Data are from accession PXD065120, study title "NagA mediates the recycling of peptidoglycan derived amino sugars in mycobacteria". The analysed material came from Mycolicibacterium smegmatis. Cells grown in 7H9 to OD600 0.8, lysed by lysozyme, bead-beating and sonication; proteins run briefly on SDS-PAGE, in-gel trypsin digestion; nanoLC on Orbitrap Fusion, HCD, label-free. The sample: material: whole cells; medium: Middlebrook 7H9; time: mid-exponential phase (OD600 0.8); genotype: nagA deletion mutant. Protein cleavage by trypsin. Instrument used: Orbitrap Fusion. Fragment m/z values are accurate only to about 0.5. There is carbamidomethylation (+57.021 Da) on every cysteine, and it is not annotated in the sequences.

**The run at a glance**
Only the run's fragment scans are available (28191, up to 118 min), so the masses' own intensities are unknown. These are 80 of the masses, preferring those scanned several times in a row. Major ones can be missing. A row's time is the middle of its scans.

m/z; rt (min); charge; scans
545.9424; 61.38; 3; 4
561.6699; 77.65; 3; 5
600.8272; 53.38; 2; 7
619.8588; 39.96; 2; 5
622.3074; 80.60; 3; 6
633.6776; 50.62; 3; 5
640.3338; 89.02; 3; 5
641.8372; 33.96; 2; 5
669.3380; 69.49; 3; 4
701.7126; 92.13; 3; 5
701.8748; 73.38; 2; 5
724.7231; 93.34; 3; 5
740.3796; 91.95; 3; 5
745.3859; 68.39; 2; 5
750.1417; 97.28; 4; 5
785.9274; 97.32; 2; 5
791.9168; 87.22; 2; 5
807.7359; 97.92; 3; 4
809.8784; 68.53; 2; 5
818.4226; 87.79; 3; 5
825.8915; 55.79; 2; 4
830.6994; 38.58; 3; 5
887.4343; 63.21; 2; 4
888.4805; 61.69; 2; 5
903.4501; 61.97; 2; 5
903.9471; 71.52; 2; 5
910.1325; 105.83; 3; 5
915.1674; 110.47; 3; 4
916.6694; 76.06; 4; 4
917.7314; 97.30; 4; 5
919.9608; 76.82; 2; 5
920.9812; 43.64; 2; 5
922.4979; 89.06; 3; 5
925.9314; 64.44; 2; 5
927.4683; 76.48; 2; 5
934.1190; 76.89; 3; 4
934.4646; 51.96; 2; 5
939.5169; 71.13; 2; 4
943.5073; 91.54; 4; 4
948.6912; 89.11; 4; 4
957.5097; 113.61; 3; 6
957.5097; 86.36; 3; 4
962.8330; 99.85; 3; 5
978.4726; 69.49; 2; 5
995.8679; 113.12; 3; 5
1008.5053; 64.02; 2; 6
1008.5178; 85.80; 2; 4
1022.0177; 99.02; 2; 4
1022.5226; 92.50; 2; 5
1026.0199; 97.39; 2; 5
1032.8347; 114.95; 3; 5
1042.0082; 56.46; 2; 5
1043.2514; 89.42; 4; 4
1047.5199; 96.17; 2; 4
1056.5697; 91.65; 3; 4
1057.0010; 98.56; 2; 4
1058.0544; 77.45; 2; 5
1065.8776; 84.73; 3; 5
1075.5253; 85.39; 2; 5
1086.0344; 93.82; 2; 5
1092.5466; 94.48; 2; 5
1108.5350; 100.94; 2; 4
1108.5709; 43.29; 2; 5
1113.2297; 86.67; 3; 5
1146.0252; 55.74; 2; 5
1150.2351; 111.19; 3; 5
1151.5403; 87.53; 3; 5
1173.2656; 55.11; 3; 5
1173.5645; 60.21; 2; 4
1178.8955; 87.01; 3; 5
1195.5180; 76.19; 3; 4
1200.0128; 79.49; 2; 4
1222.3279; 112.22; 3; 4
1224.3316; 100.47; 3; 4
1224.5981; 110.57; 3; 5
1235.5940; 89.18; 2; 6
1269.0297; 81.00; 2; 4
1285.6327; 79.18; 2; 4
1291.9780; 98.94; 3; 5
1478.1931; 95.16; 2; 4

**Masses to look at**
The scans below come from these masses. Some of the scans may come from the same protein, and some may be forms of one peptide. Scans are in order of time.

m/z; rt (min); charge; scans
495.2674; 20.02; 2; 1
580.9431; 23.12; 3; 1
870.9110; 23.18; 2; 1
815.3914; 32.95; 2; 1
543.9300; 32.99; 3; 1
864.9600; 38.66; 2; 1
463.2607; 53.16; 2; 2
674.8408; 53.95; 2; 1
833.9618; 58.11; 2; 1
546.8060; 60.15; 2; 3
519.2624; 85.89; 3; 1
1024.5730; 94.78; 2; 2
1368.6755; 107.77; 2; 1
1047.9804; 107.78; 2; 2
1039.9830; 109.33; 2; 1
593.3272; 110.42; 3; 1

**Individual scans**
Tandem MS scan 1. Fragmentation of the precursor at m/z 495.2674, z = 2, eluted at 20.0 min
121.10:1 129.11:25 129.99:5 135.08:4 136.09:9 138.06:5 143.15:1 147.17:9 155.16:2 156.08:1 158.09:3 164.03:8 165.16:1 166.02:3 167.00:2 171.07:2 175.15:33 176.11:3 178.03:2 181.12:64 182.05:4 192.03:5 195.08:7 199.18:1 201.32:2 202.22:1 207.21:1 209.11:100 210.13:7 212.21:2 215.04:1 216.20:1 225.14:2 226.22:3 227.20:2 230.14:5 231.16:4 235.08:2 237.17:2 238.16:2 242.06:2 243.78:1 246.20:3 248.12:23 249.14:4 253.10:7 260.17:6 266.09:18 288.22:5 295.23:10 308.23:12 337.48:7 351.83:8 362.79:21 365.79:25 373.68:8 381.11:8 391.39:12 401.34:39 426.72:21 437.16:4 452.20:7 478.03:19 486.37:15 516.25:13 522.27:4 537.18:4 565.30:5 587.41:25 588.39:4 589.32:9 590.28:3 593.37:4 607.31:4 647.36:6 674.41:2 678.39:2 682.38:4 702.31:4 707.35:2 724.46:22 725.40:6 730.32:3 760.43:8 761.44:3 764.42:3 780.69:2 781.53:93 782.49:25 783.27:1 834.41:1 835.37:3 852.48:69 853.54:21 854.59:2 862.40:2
Possible peptides:
1. HAGHADIIR (prob. 99%)
From: DinB superfamily protein (MSMEI_1318, I7G3P2)
Assigned peaks:
mz,ion
158.09,y1-NH3
175.15,y1
181.12,a2
209.11,b2
248.12,b3-H2O
266.09,b3
288.22,y2
295.23,b6^2+
362.79,y6^2+
391.39,y7^2+
401.34,y3
426.72,y8^2+
486.37,precursor-H2O^2+
516.25,y4
587.41,y5
588.39,y5 isotope
589.32,b6
590.28,b6 isotope
702.31,b7
724.46,y6
725.40,y6 isotope
764.42,y7-NH3
781.53,y7
782.49,y7 isotope
852.48,y8
853.54,y8 isotope

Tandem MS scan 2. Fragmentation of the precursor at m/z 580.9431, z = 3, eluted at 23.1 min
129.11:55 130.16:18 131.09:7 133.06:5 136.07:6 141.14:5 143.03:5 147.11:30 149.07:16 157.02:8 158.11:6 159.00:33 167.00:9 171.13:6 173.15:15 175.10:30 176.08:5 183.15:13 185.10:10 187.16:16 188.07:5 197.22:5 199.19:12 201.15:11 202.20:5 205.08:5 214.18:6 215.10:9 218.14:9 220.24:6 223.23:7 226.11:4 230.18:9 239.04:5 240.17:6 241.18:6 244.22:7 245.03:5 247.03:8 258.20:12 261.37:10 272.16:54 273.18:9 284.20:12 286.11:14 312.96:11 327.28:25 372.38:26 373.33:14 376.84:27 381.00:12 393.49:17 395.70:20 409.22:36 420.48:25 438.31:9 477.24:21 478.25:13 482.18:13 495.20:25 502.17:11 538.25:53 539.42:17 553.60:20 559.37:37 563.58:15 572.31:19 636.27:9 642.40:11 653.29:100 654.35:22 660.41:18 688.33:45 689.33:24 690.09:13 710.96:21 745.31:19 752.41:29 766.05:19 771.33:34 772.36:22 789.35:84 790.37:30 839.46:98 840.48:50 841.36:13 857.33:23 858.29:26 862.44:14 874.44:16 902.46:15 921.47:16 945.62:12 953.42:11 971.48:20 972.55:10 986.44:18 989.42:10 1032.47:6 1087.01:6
Possible peptides:
1. TRDGEETISVDEHPR (prob. 99%)
From: Probable acetyl-CoA acetyltransferase (MSMEG_2207, A0QUH3)
Assigned peaks:
mz,ion
157.02,y1-H2O
175.10,y1
187.16,b3^2+
205.08,y3^2+
230.18,a2
240.17,b2-H2O
241.18,b2-NH3
258.20,b2
272.16,y2
327.28,y5^2+
376.84,y6^2+
409.22,y3
420.48,y7^2+
477.24,y8^2+
538.25,y4
539.42,y4 isotope
559.37,b5
636.27,y5-NH3
653.29,y5
654.35,y5 isotope
688.33,b6
689.33,b6 isotope
752.41,y6
771.33,b7-H2O
772.36,b7-H2O isotope
789.35,b7
790.37,b7 isotope
839.46,y7
840.48,y7 isotope
902.46,b8
971.48,b9-H2O
972.55,b9-H2O isotope
989.42,b9

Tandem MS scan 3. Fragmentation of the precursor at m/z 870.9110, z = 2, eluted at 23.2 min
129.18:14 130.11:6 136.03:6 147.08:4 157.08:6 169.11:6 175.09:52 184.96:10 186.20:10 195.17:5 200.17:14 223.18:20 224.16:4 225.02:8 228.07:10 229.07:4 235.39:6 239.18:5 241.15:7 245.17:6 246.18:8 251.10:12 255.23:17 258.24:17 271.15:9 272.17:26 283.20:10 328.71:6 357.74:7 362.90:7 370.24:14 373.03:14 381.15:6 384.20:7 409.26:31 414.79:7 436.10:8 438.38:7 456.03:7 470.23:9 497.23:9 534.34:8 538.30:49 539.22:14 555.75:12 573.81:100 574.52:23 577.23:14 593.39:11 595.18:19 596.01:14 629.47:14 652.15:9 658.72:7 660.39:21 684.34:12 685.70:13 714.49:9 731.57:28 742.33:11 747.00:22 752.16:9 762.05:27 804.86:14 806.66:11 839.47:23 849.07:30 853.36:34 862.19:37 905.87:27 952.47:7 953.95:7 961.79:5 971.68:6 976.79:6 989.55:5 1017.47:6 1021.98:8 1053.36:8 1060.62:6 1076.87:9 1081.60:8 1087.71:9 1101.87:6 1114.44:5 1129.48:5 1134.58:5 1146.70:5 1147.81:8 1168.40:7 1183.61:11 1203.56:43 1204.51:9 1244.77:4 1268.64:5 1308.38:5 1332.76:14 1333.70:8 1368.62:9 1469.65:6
The same neutral mass as scan 2, at another charge and at about the same time. Recurring here: that scan's b2, b9, y1, y2, y3, y4 and y7.
Possible peptides:
1. TRDGEETISVDEHPR (prob. 99%)
From: Probable acetyl-CoA acetyltransferase (MSMEG_2207, A0QUH3)
Assigned peaks:
mz,ion
157.08,y1-H2O
175.09,y1
241.15,b2-NH3
255.23,y2-NH3
258.24,b2
272.17,y2
409.26,y3
538.30,y4
539.22,y4 isotope
660.39,a6
742.33,y13^2+
839.47,y7
862.19,precursor-H2O^2+
952.47,y8
989.55,b9
1060.62,a10
1203.56,b11
1204.51,b11 isotope
1368.62,y12
1469.65,b13

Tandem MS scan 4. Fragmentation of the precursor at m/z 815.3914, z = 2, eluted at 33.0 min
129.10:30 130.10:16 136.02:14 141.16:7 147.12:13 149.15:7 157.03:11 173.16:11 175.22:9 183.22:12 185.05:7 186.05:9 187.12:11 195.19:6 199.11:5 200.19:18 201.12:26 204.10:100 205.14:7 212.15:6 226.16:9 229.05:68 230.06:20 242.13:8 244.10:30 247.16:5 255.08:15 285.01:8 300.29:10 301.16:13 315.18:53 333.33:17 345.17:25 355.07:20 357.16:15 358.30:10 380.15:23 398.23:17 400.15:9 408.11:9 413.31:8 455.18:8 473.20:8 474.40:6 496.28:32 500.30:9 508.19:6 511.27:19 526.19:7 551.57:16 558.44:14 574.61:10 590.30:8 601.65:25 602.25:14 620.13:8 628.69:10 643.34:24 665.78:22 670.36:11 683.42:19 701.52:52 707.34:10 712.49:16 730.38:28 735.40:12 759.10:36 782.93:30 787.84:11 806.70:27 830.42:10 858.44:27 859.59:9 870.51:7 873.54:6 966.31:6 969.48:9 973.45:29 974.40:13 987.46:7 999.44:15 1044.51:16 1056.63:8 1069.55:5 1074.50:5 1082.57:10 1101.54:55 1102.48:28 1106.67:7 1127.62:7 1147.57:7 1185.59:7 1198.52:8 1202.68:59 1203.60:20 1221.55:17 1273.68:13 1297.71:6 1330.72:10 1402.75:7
Possible peptides:
1. LDAGATGADKSFYEGK (prob. 99%)
From: Broad-specificity linear acyl-CoA dehydrogenase FadE5 (fadE5, Q3L887)
Assigned peaks:
mz,ion
129.10,y1-H2O
136.02,Y immonium
147.12,y1
186.05,y2-H2O
187.12,y2-NH3
201.12,a2
204.10,y2
212.15,b2-NH3
229.05,b2
300.29,b3
315.18,y3-H2O
333.33,y3
357.16,b4
400.15,a5
496.28,y4
511.27,b6-H2O
551.57,y10^2+
643.34,y5
701.52,y14^2+
730.38,y6
759.10,y15^2+
858.44,y7
859.59,y7 isotope
969.48,b11-H2O
973.45,y8
974.40,y8 isotope
987.46,b11
1044.51,y9
1101.54,y10
1102.48,y10 isotope
1185.59,y11-NH3
1202.68,y11
1203.60,y11 isotope
1273.68,y12
1297.71,b13
1330.72,y13

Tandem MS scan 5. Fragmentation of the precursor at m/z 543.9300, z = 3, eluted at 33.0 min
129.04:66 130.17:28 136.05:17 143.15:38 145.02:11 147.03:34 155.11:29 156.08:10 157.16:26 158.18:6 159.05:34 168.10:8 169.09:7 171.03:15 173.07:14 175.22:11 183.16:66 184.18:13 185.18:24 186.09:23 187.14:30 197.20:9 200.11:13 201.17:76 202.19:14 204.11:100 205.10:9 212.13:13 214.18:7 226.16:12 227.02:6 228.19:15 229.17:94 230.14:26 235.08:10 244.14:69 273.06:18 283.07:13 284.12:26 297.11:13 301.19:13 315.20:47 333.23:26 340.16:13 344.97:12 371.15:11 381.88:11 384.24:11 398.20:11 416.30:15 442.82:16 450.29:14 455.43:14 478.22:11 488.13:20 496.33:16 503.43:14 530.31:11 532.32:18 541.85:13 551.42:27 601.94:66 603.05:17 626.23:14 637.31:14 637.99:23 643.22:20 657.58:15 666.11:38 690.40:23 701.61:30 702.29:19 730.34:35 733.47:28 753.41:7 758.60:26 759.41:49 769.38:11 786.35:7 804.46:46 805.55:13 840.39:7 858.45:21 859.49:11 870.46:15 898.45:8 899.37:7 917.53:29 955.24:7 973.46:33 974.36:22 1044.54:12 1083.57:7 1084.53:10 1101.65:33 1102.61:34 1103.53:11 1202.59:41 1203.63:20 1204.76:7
Same neutral mass as scan 4, at another charge and at about the same time. Recurring here: that scan's y6, y7, y8, y9, y10, y10^2+, y11 and y14^2+.
Possible peptides:
1. LDAGATGADKSFYEGK (prob. 99%)
From: Broad-specificity linear acyl-CoA dehydrogenase FadE5 (fadE5, Q3L887)
Assigned peaks:
mz,ion
129.04,y1-H2O
136.05,Y immonium
147.03,y1
187.14,y2-NH3
201.17,a2
204.11,y2
229.17,b2
315.20,y3-H2O
333.23,y3
478.22,y4-H2O or y8-H2O^2+
496.33,y4
551.42,y10^2+
601.94,y11^2+
637.31,y12^2+
643.22,y5
666.11,y13^2+
701.61,y14^2+
730.34,y6
733.47,b15-H2O^2+
840.39,y7-H2O
858.45,y7
859.49,y7 isotope
973.46,y8
974.36,y8 isotope
1044.54,y9
1083.57,y10-H2O
1084.53,y10-NH3
1101.65,y10
1202.59,y11
1203.63,y11 isotope

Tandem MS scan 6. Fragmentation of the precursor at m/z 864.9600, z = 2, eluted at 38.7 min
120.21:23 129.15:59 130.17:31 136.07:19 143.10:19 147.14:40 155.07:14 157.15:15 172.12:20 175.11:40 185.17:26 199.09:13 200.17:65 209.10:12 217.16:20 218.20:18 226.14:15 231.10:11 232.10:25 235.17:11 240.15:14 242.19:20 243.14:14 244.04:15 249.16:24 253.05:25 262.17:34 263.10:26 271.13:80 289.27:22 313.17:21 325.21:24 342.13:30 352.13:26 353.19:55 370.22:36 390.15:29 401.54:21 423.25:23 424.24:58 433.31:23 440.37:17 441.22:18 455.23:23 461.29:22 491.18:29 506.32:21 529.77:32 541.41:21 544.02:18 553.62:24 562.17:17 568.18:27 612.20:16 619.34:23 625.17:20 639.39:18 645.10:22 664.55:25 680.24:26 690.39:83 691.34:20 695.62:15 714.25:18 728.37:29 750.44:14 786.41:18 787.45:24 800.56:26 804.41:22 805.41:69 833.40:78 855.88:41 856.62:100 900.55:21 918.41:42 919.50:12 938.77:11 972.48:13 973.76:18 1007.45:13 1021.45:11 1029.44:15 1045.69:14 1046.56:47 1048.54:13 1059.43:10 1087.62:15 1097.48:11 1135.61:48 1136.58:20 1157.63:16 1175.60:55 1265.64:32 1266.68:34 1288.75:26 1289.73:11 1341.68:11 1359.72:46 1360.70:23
Possible peptides:
1. QAAVAIEKLDAGATGADK (prob. 99%)
From: Broad-specificity linear acyl-CoA dehydrogenase FadE5 (fadE5, Q3L887)
Assigned peaks:
mz,ion
129.15,y1-H2O
147.14,y1
172.12,a2
200.17,b2
253.05,b3-H2O
262.17,y2
271.13,b3
342.13,a4
352.13,b4-H2O
353.19,b4-NH3
370.22,b4
390.15,y4
423.25,b5-H2O
424.24,b5-NH3
441.22,b5
491.18,y5
562.17,y6
619.34,y7
645.10,y13^2+
690.39,y8
691.34,y8 isotope
805.41,y9
855.88,precursor-H2O^2+
918.41,y10
919.50,y10 isotope
1046.56,y11
1157.63,y12-H2O
1175.60,y12
1288.75,y13
1289.73,y13 isotope
1341.68,y14-H2O
1359.72,y14
1360.70,y14 isotope

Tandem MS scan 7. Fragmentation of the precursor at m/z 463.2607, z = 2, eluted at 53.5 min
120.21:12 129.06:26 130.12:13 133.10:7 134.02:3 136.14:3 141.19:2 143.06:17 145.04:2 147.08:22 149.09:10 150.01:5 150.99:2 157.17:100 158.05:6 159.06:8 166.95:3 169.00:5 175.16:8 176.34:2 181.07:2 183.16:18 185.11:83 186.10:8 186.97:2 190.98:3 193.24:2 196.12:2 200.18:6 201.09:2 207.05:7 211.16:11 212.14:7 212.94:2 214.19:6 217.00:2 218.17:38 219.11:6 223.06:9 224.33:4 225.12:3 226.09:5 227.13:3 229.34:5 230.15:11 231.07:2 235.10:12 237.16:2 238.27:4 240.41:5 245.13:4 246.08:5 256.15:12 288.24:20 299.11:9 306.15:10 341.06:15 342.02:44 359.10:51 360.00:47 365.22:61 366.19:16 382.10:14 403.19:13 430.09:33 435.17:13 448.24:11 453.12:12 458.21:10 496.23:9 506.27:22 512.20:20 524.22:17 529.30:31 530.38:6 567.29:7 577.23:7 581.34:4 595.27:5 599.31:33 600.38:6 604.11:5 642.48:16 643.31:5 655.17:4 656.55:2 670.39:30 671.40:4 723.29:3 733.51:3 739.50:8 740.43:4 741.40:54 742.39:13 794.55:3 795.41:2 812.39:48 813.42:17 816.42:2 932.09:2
Possible peptides:
1. IAAASFFAK (prob. 99%)
From: Broad-specificity linear acyl-CoA dehydrogenase FadE5 (fadE5, Q3L887)
Assigned peaks:
mz,ion
120.21,F immonium
129.06,y1-H2O
147.08,y1
157.17,a2
185.11,b2
200.18,y2-H2O
218.17,y2
256.15,b3
365.22,y3
366.19,y3 isotope
512.20,y4
581.34,y5-H2O
599.31,y5
600.38,y5 isotope
670.39,y6
671.40,y6 isotope
723.29,y7-H2O
741.40,y7
742.39,y7 isotope
812.39,y8
813.42,y8 isotope

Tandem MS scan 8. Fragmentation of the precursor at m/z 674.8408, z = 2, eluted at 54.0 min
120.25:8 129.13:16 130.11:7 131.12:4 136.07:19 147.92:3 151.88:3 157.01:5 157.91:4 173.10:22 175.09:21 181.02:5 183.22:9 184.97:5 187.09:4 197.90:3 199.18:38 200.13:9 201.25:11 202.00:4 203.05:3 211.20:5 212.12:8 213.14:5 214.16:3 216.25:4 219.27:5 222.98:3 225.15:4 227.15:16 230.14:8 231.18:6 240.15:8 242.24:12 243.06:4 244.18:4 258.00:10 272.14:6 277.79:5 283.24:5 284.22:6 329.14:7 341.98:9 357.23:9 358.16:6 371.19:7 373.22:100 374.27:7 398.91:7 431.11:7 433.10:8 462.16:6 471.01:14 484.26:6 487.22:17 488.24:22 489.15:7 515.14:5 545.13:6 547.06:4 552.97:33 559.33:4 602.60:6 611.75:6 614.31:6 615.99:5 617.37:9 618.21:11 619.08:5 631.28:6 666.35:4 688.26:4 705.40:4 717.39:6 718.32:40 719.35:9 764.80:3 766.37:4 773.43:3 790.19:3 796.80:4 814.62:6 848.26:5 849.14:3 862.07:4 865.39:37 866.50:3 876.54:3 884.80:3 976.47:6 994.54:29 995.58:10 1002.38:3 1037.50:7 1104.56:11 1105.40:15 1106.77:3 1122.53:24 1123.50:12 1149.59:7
Possible peptides:
1. LLQEFTEDPTR (prob. 99%)
From: Alpha/beta-fold C-C bond hydrolase (MSMEI_2827, I7G7R3)
Assigned peaks:
mz,ion
175.09,y1
199.18,a2
227.15,b2
373.22,y3
374.27,y3 isotope
433.10,y7^2+
484.26,b4
488.24,y4
489.15,y4 isotope
552.97,y9-H2O^2+
614.31,b5-NH3
617.37,y5
618.21,y10^2+
631.28,b5
718.32,y6
719.35,y6 isotope
865.39,y7
866.50,y7 isotope
994.54,y8
995.58,y8 isotope
1104.56,y9-H2O
1105.40,y9-NH3
1122.53,y9
1123.50,y9 isotope

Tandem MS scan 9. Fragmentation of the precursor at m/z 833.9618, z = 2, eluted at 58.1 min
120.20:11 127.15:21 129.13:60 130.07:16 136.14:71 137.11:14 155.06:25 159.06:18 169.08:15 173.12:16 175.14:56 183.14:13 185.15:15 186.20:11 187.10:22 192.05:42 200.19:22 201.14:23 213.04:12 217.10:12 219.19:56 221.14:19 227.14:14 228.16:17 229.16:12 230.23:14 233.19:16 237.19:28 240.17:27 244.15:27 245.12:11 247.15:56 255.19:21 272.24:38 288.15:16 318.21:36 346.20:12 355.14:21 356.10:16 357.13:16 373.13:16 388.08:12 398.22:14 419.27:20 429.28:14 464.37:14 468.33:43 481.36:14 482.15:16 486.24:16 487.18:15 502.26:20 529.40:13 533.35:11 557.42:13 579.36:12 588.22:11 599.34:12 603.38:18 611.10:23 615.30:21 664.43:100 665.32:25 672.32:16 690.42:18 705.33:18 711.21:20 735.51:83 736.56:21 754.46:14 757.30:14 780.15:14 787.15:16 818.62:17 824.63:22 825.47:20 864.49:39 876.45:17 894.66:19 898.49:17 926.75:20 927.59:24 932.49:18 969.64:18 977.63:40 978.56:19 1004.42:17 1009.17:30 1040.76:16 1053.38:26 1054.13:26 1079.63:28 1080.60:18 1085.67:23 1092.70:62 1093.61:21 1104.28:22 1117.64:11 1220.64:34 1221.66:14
Possible peptides:
1. VFAEKDLEAPVPVPR (prob. 99%)
From: DinB superfamily protein (MSMEI_1318, I7G3P2)
Assigned peaks:
mz,ion
120.20,F immonium
175.14,y1
219.19,a2
247.15,b2
255.19,y2-NH3
272.24,y2
318.21,b3
419.27,a4
429.28,b4-H2O
468.33,y4
557.42,b5-H2O
611.10,y11^2+
664.43,y6
665.32,y6 isotope
672.32,b6-H2O
690.42,b6
735.51,y7
736.56,y7 isotope
864.49,y8
932.49,b8
977.63,y9
978.56,y9 isotope
1092.70,y10
1093.61,y10 isotope
1220.64,y11
1221.66,y11 isotope

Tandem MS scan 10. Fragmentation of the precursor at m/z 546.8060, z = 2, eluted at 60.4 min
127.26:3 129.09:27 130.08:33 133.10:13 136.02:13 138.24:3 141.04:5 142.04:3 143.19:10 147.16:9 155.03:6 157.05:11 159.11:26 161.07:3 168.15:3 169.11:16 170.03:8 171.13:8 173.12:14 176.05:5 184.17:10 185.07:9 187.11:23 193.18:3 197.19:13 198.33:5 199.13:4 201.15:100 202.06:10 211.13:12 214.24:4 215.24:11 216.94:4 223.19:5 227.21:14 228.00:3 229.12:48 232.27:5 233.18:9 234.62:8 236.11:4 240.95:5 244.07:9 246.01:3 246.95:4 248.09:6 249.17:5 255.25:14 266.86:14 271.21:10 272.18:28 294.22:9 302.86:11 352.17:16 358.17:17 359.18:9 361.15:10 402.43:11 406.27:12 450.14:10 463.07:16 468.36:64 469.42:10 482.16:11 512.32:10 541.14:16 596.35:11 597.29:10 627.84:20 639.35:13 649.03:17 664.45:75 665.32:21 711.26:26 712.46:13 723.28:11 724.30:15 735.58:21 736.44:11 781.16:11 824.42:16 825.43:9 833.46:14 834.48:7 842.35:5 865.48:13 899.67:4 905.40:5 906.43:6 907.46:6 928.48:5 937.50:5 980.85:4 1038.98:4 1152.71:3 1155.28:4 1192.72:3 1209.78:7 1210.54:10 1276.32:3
Relative to scan 9, this peptide measures about 574.31 Da lighter. Recurring here: that scan's y2, y4, y6 and y7. Moved by the same mass: scan 9's b8 to 358.17 (b3 here).
Possible peptides:
1. DLEAPVPVPR (prob. 99%)
From: DinB superfamily protein (MSMEI_1318, I7G3P2)
Assigned peaks:
mz,ion
157.05,y1-H2O
201.15,a2
211.13,b2-H2O
229.12,b2
272.18,y2
358.17,b3
468.36,y4
469.42,y4 isotope
664.45,y6
665.32,y6 isotope
735.58,y7
736.44,y7 isotope

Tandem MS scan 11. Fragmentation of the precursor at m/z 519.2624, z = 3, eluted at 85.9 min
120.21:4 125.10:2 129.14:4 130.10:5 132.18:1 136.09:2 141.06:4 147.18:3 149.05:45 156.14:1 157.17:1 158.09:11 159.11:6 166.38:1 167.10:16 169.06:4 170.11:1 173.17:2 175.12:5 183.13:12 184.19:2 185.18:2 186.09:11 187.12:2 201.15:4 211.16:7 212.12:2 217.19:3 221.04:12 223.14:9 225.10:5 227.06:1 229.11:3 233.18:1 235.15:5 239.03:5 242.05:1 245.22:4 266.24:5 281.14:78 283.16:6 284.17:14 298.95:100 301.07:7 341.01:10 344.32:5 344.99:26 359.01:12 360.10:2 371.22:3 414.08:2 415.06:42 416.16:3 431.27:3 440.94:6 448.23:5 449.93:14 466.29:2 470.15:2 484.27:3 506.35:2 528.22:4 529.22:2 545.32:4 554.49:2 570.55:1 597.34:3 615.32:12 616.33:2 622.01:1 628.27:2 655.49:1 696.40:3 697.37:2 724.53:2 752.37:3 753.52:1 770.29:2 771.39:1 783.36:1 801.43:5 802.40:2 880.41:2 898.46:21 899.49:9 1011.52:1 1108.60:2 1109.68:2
Possible peptides:
1. NADFPLPWSIMHK (prob. 99%)
From: Alpha/beta-fold C-C bond hydrolase (MSMEI_2827, I7G7R3)
Assigned peaks:
mz,ion
120.21,F immonium
129.14,y1-H2O
130.10,y1-NH3
147.18,y1
158.09,a2
169.06,b2-NH3
186.09,b2
266.24,y2-H2O
283.16,b3-H2O
284.17,y2
301.07,b3
415.06,y3
416.16,y3 isotope
448.23,b4
449.93,y7^2+
545.32,b5
597.34,y5-H2O
615.32,y5
616.33,y5 isotope
801.43,y6
802.40,y6 isotope
880.41,y7-H2O
898.46,y7
899.49,y7 isotope
1108.60,y9
1109.68,y9 isotope

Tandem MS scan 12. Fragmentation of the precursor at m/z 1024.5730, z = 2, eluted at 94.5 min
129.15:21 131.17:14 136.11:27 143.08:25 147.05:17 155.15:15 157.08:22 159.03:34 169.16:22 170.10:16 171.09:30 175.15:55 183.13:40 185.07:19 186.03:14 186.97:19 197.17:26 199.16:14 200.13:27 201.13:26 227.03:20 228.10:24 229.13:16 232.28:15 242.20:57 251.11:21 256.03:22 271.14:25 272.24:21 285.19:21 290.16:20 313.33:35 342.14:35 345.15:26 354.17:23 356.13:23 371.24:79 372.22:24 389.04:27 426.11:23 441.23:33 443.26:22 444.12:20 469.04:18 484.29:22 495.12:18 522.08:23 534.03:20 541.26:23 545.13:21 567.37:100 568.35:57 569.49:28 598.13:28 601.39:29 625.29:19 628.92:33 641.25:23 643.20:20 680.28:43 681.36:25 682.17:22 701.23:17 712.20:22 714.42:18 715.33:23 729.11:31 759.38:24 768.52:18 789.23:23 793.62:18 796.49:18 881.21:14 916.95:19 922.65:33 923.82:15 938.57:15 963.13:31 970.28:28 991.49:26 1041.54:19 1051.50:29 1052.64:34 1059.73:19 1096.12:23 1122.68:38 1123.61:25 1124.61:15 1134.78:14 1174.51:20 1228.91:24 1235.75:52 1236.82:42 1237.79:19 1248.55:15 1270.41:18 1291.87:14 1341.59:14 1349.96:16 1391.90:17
Possible peptides:
1. AVAAQSEGVLAEEIIPVPVR (prob. 99%)
From: Probable acetyl-CoA acetyltransferase (MSMEG_2207, A0QUH3)
Assigned peaks:
mz,ion
143.08,a2
157.08,y1-H2O
171.09,b2
175.15,y1
242.20,b3
285.19,a4
313.33,b4
371.24,y3
372.22,y3 isotope
441.23,b5
567.37,y5
680.28,y6
681.36,y6 isotope
714.42,b8
793.62,y7
796.49,b9-NH3
922.65,y8
923.82,y8 isotope
1051.50,y9
1122.68,y10
1123.61,y10 isotope
1235.75,y11
1236.82,y11 isotope
1391.90,y13

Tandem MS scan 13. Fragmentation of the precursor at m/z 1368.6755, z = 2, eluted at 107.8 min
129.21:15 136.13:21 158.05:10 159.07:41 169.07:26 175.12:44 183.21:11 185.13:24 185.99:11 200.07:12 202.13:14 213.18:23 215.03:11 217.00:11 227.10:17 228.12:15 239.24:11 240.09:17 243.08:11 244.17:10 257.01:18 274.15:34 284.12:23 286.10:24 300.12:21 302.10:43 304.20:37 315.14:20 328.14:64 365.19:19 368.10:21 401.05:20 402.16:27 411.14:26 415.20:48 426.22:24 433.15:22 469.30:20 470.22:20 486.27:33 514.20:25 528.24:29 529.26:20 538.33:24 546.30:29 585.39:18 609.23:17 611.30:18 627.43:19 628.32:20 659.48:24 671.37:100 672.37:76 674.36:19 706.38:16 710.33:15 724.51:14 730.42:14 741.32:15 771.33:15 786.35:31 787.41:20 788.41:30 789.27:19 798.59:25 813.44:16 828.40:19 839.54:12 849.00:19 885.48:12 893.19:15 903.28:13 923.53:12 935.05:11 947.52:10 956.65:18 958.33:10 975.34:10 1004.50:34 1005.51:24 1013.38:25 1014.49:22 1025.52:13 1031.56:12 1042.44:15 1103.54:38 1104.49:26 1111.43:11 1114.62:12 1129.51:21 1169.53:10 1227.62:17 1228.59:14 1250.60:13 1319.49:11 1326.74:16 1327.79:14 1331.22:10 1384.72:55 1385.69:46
Possible peptides:
1. LVDWLNSM[Oxidation]VYDPALVTDELIEER (prob. 99%)
From: Alpha/beta-fold C-C bond hydrolase (MSMEI_2827, I7G7R3)
Assigned peaks:
mz,ion
136.13,Y immonium
158.05,y1-NH3
159.07,W immonium
175.12,y1
185.13,a2
213.18,b2
286.10,y2-H2O
300.12,a3
304.20,y2
328.14,b3
415.20,y3-H2O
433.15,y3
486.27,a4
514.20,b4
528.24,y4-H2O
546.30,y4
627.43,b5
659.48,y5
741.32,b6
788.41,y6
789.27,y6 isotope
828.40,b7
947.52,a8
975.34,b8
1004.50,y8
1005.51,y8 isotope
1103.54,y9
1104.49,y9 isotope
1384.72,y12
1385.69,y12 isotope

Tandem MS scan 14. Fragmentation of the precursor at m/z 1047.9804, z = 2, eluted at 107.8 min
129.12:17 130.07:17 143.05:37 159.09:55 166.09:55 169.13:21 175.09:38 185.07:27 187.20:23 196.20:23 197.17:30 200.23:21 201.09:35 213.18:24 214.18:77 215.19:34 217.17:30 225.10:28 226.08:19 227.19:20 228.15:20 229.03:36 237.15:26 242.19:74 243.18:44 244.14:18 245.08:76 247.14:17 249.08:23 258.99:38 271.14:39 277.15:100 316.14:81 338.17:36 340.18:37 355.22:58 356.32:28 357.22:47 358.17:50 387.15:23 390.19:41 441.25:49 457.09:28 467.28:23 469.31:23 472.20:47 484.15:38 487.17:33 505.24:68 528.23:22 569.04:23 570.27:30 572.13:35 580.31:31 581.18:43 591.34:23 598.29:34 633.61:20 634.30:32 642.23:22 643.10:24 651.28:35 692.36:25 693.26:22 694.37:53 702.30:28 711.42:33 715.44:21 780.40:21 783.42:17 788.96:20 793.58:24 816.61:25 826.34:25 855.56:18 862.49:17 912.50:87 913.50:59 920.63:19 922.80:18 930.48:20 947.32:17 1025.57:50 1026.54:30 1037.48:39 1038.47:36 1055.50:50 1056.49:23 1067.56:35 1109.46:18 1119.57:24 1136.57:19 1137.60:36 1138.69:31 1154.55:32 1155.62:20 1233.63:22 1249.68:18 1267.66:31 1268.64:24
Possible peptides:
1. QIIENLDNDVM[Oxidation]ELDEAAF (prob. 99%)
From: Broad-specificity linear acyl-CoA dehydrogenase FadE5 (fadE5, Q3L887)
Assigned peaks:
mz,ion
166.09,y1
214.18,a2
225.10,b2-NH3
237.15,y2
242.19,b2
338.17,b3-NH3
355.22,b3
467.28,b4-NH3
484.15,b4
570.27,a5
580.31,b5-H2O
598.29,b5
694.37,b6-NH3
711.42,b6
826.34,b7
1055.50,b9
1056.49,b9 isotope
1136.57,b10-H2O
1154.55,b10

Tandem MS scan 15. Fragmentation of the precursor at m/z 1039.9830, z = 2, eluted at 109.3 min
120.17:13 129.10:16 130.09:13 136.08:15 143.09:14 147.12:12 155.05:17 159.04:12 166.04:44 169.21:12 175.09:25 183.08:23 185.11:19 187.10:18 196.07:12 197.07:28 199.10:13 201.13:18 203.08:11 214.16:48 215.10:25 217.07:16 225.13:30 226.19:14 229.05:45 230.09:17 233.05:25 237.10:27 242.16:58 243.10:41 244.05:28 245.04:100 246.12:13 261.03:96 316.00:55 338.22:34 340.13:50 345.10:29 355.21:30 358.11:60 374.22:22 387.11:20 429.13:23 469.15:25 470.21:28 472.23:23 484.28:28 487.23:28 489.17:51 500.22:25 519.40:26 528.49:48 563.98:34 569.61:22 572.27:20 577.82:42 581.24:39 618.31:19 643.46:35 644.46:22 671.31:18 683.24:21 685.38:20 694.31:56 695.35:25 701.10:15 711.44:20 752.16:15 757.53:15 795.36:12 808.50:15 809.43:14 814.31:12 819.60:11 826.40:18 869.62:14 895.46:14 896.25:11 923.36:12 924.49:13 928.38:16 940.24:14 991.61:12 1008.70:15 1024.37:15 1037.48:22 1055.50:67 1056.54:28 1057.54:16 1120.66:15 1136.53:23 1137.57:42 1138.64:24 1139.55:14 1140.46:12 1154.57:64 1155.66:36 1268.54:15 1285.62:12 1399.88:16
Against scan 14, the neutral mass is about 15.99 Da lighter. The peaks in common include scan 14's b3, b4, b6, b7, b9, b10, y1 and y2.
Possible peptides:
1. QIIENLDNDVMELDEAAF (prob. 99%)
From: Broad-specificity linear acyl-CoA dehydrogenase FadE5 (fadE5, Q3L887)
Assigned peaks:
mz,ion
120.17,F immonium
166.04,y1
214.16,a2
225.13,b2-NH3
237.10,y2
242.16,b2
338.22,b3-NH3
355.21,b3
484.28,b4
581.24,b5-NH3
694.31,b6-NH3
695.35,b6-NH3 isotope
711.44,b6
808.50,b7-H2O
826.40,b7
923.36,b8-NH3
1024.37,y9
1037.48,b9-H2O
1055.50,b9
1056.54,b9 isotope
1136.53,b10-H2O
1137.57,b10-NH3
1138.64,b10-NH3 isotope
1154.57,b10
1155.66,b10 isotope
1268.54,b11-NH3
1285.62,b11

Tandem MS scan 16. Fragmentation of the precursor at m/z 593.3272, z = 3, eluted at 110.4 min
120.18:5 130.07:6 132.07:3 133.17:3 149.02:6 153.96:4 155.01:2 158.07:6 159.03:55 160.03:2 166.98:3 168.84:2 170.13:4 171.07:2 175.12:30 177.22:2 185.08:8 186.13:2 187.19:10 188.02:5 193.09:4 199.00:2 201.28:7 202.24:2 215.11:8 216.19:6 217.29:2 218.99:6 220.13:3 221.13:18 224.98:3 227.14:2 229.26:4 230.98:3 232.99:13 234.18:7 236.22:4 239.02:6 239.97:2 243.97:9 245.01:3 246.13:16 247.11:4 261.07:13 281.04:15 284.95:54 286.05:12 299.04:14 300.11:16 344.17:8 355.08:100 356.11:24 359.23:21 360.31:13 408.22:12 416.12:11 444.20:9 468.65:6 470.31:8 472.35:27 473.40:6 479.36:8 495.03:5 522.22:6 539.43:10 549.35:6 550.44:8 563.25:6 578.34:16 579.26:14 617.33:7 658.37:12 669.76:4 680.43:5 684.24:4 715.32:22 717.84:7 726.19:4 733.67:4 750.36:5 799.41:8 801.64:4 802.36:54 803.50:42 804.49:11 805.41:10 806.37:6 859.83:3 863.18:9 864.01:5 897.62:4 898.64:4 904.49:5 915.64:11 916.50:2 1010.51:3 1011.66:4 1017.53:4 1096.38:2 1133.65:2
Possible peptides:
1. FLM[Oxidation]AVGDLLSGWLLAR (prob. 99%)
From: Broad-specificity linear acyl-CoA dehydrogenase FadE5 (fadE5, Q3L887)
Assigned peaks:
mz,ion
158.07,y1-NH3
159.03,W immonium
175.12,y1
246.13,y2
261.07,b2
359.23,y3
408.22,b3
472.35,y4
473.40,y4 isotope
479.36,b4
578.34,b5
617.33,b6-H2O
658.37,y5
715.32,y6
750.36,b7
802.36,y7
915.64,y8
916.50,y8 isotope

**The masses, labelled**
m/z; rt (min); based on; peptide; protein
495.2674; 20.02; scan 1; HAGHADIIR; DinB superfamily protein (I7G3P2)
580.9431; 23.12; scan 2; TRDGEETISVDEHPR; Probable acetyl-CoA acetyltransferase (A0QUH3)
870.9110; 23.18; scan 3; TRDGEETISVDEHPR; Probable acetyl-CoA acetyltransferase (A0QUH3)
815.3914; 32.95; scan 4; LDAGATGADKSFYEGK; fadE5
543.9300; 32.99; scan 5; LDAGATGADKSFYEGK; fadE5
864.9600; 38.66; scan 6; QAAVAIEKLDAGATGADK; fadE5
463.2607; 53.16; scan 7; IAAASFFAK; fadE5
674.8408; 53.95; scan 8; LLQEFTEDPTR; Alpha/beta-fold C-C bond hydrolase (I7G7R3)
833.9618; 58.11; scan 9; VFAEKDLEAPVPVPR; DinB superfamily protein (I7G3P2)
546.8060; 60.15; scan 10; DLEAPVPVPR; DinB superfamily protein (I7G3P2)
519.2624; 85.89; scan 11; NADFPLPWSIMHK; Alpha/beta-fold C-C bond hydrolase (I7G7R3)
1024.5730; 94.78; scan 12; AVAAQSEGVLAEEIIPVPVR; Probable acetyl-CoA acetyltransferase (A0QUH3)
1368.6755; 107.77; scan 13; LVDWLNSM[Oxidation]VYDPALVTDELIEER; Alpha/beta-fold C-C bond hydrolase (I7G7R3)
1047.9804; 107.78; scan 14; QIIENLDNDVM[Oxidation]ELDEAAF; fadE5
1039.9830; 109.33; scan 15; QIIENLDNDVMELDEAAF; fadE5
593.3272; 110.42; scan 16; FLM[Oxidation]AVGDLLSGWLLAR; fadE5

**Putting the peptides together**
- Scans 1, 9 and 10: 3 peptides of DinB superfamily protein (MSMEI_1318, I7G3P2). These scans cover residues 133-147 and 175-183 of its 219 residues.
- Scans 2, 3 and 12: 2 peptides of Probable acetyl-CoA acetyltransferase (MSMEG_2207, A0QUH3). These scans cover residues 192-226 of its 407 residues.
- Scans 4, 5, 6, 7, 14, 15 and 16: 5 peptides of Broad-specificity linear acyl-CoA dehydrogenase FadE5 (fadE5, Q3L887). These scans cover residues 535-583 and 594-611 of its 611 residues.
- Scans 8, 11 and 13: 3 peptides of Alpha/beta-fold C-C bond hydrolase (MSMEI_2827, I7G7R3). These scans cover residues 157-167, 170-192 and 223-235 of its 298 residues.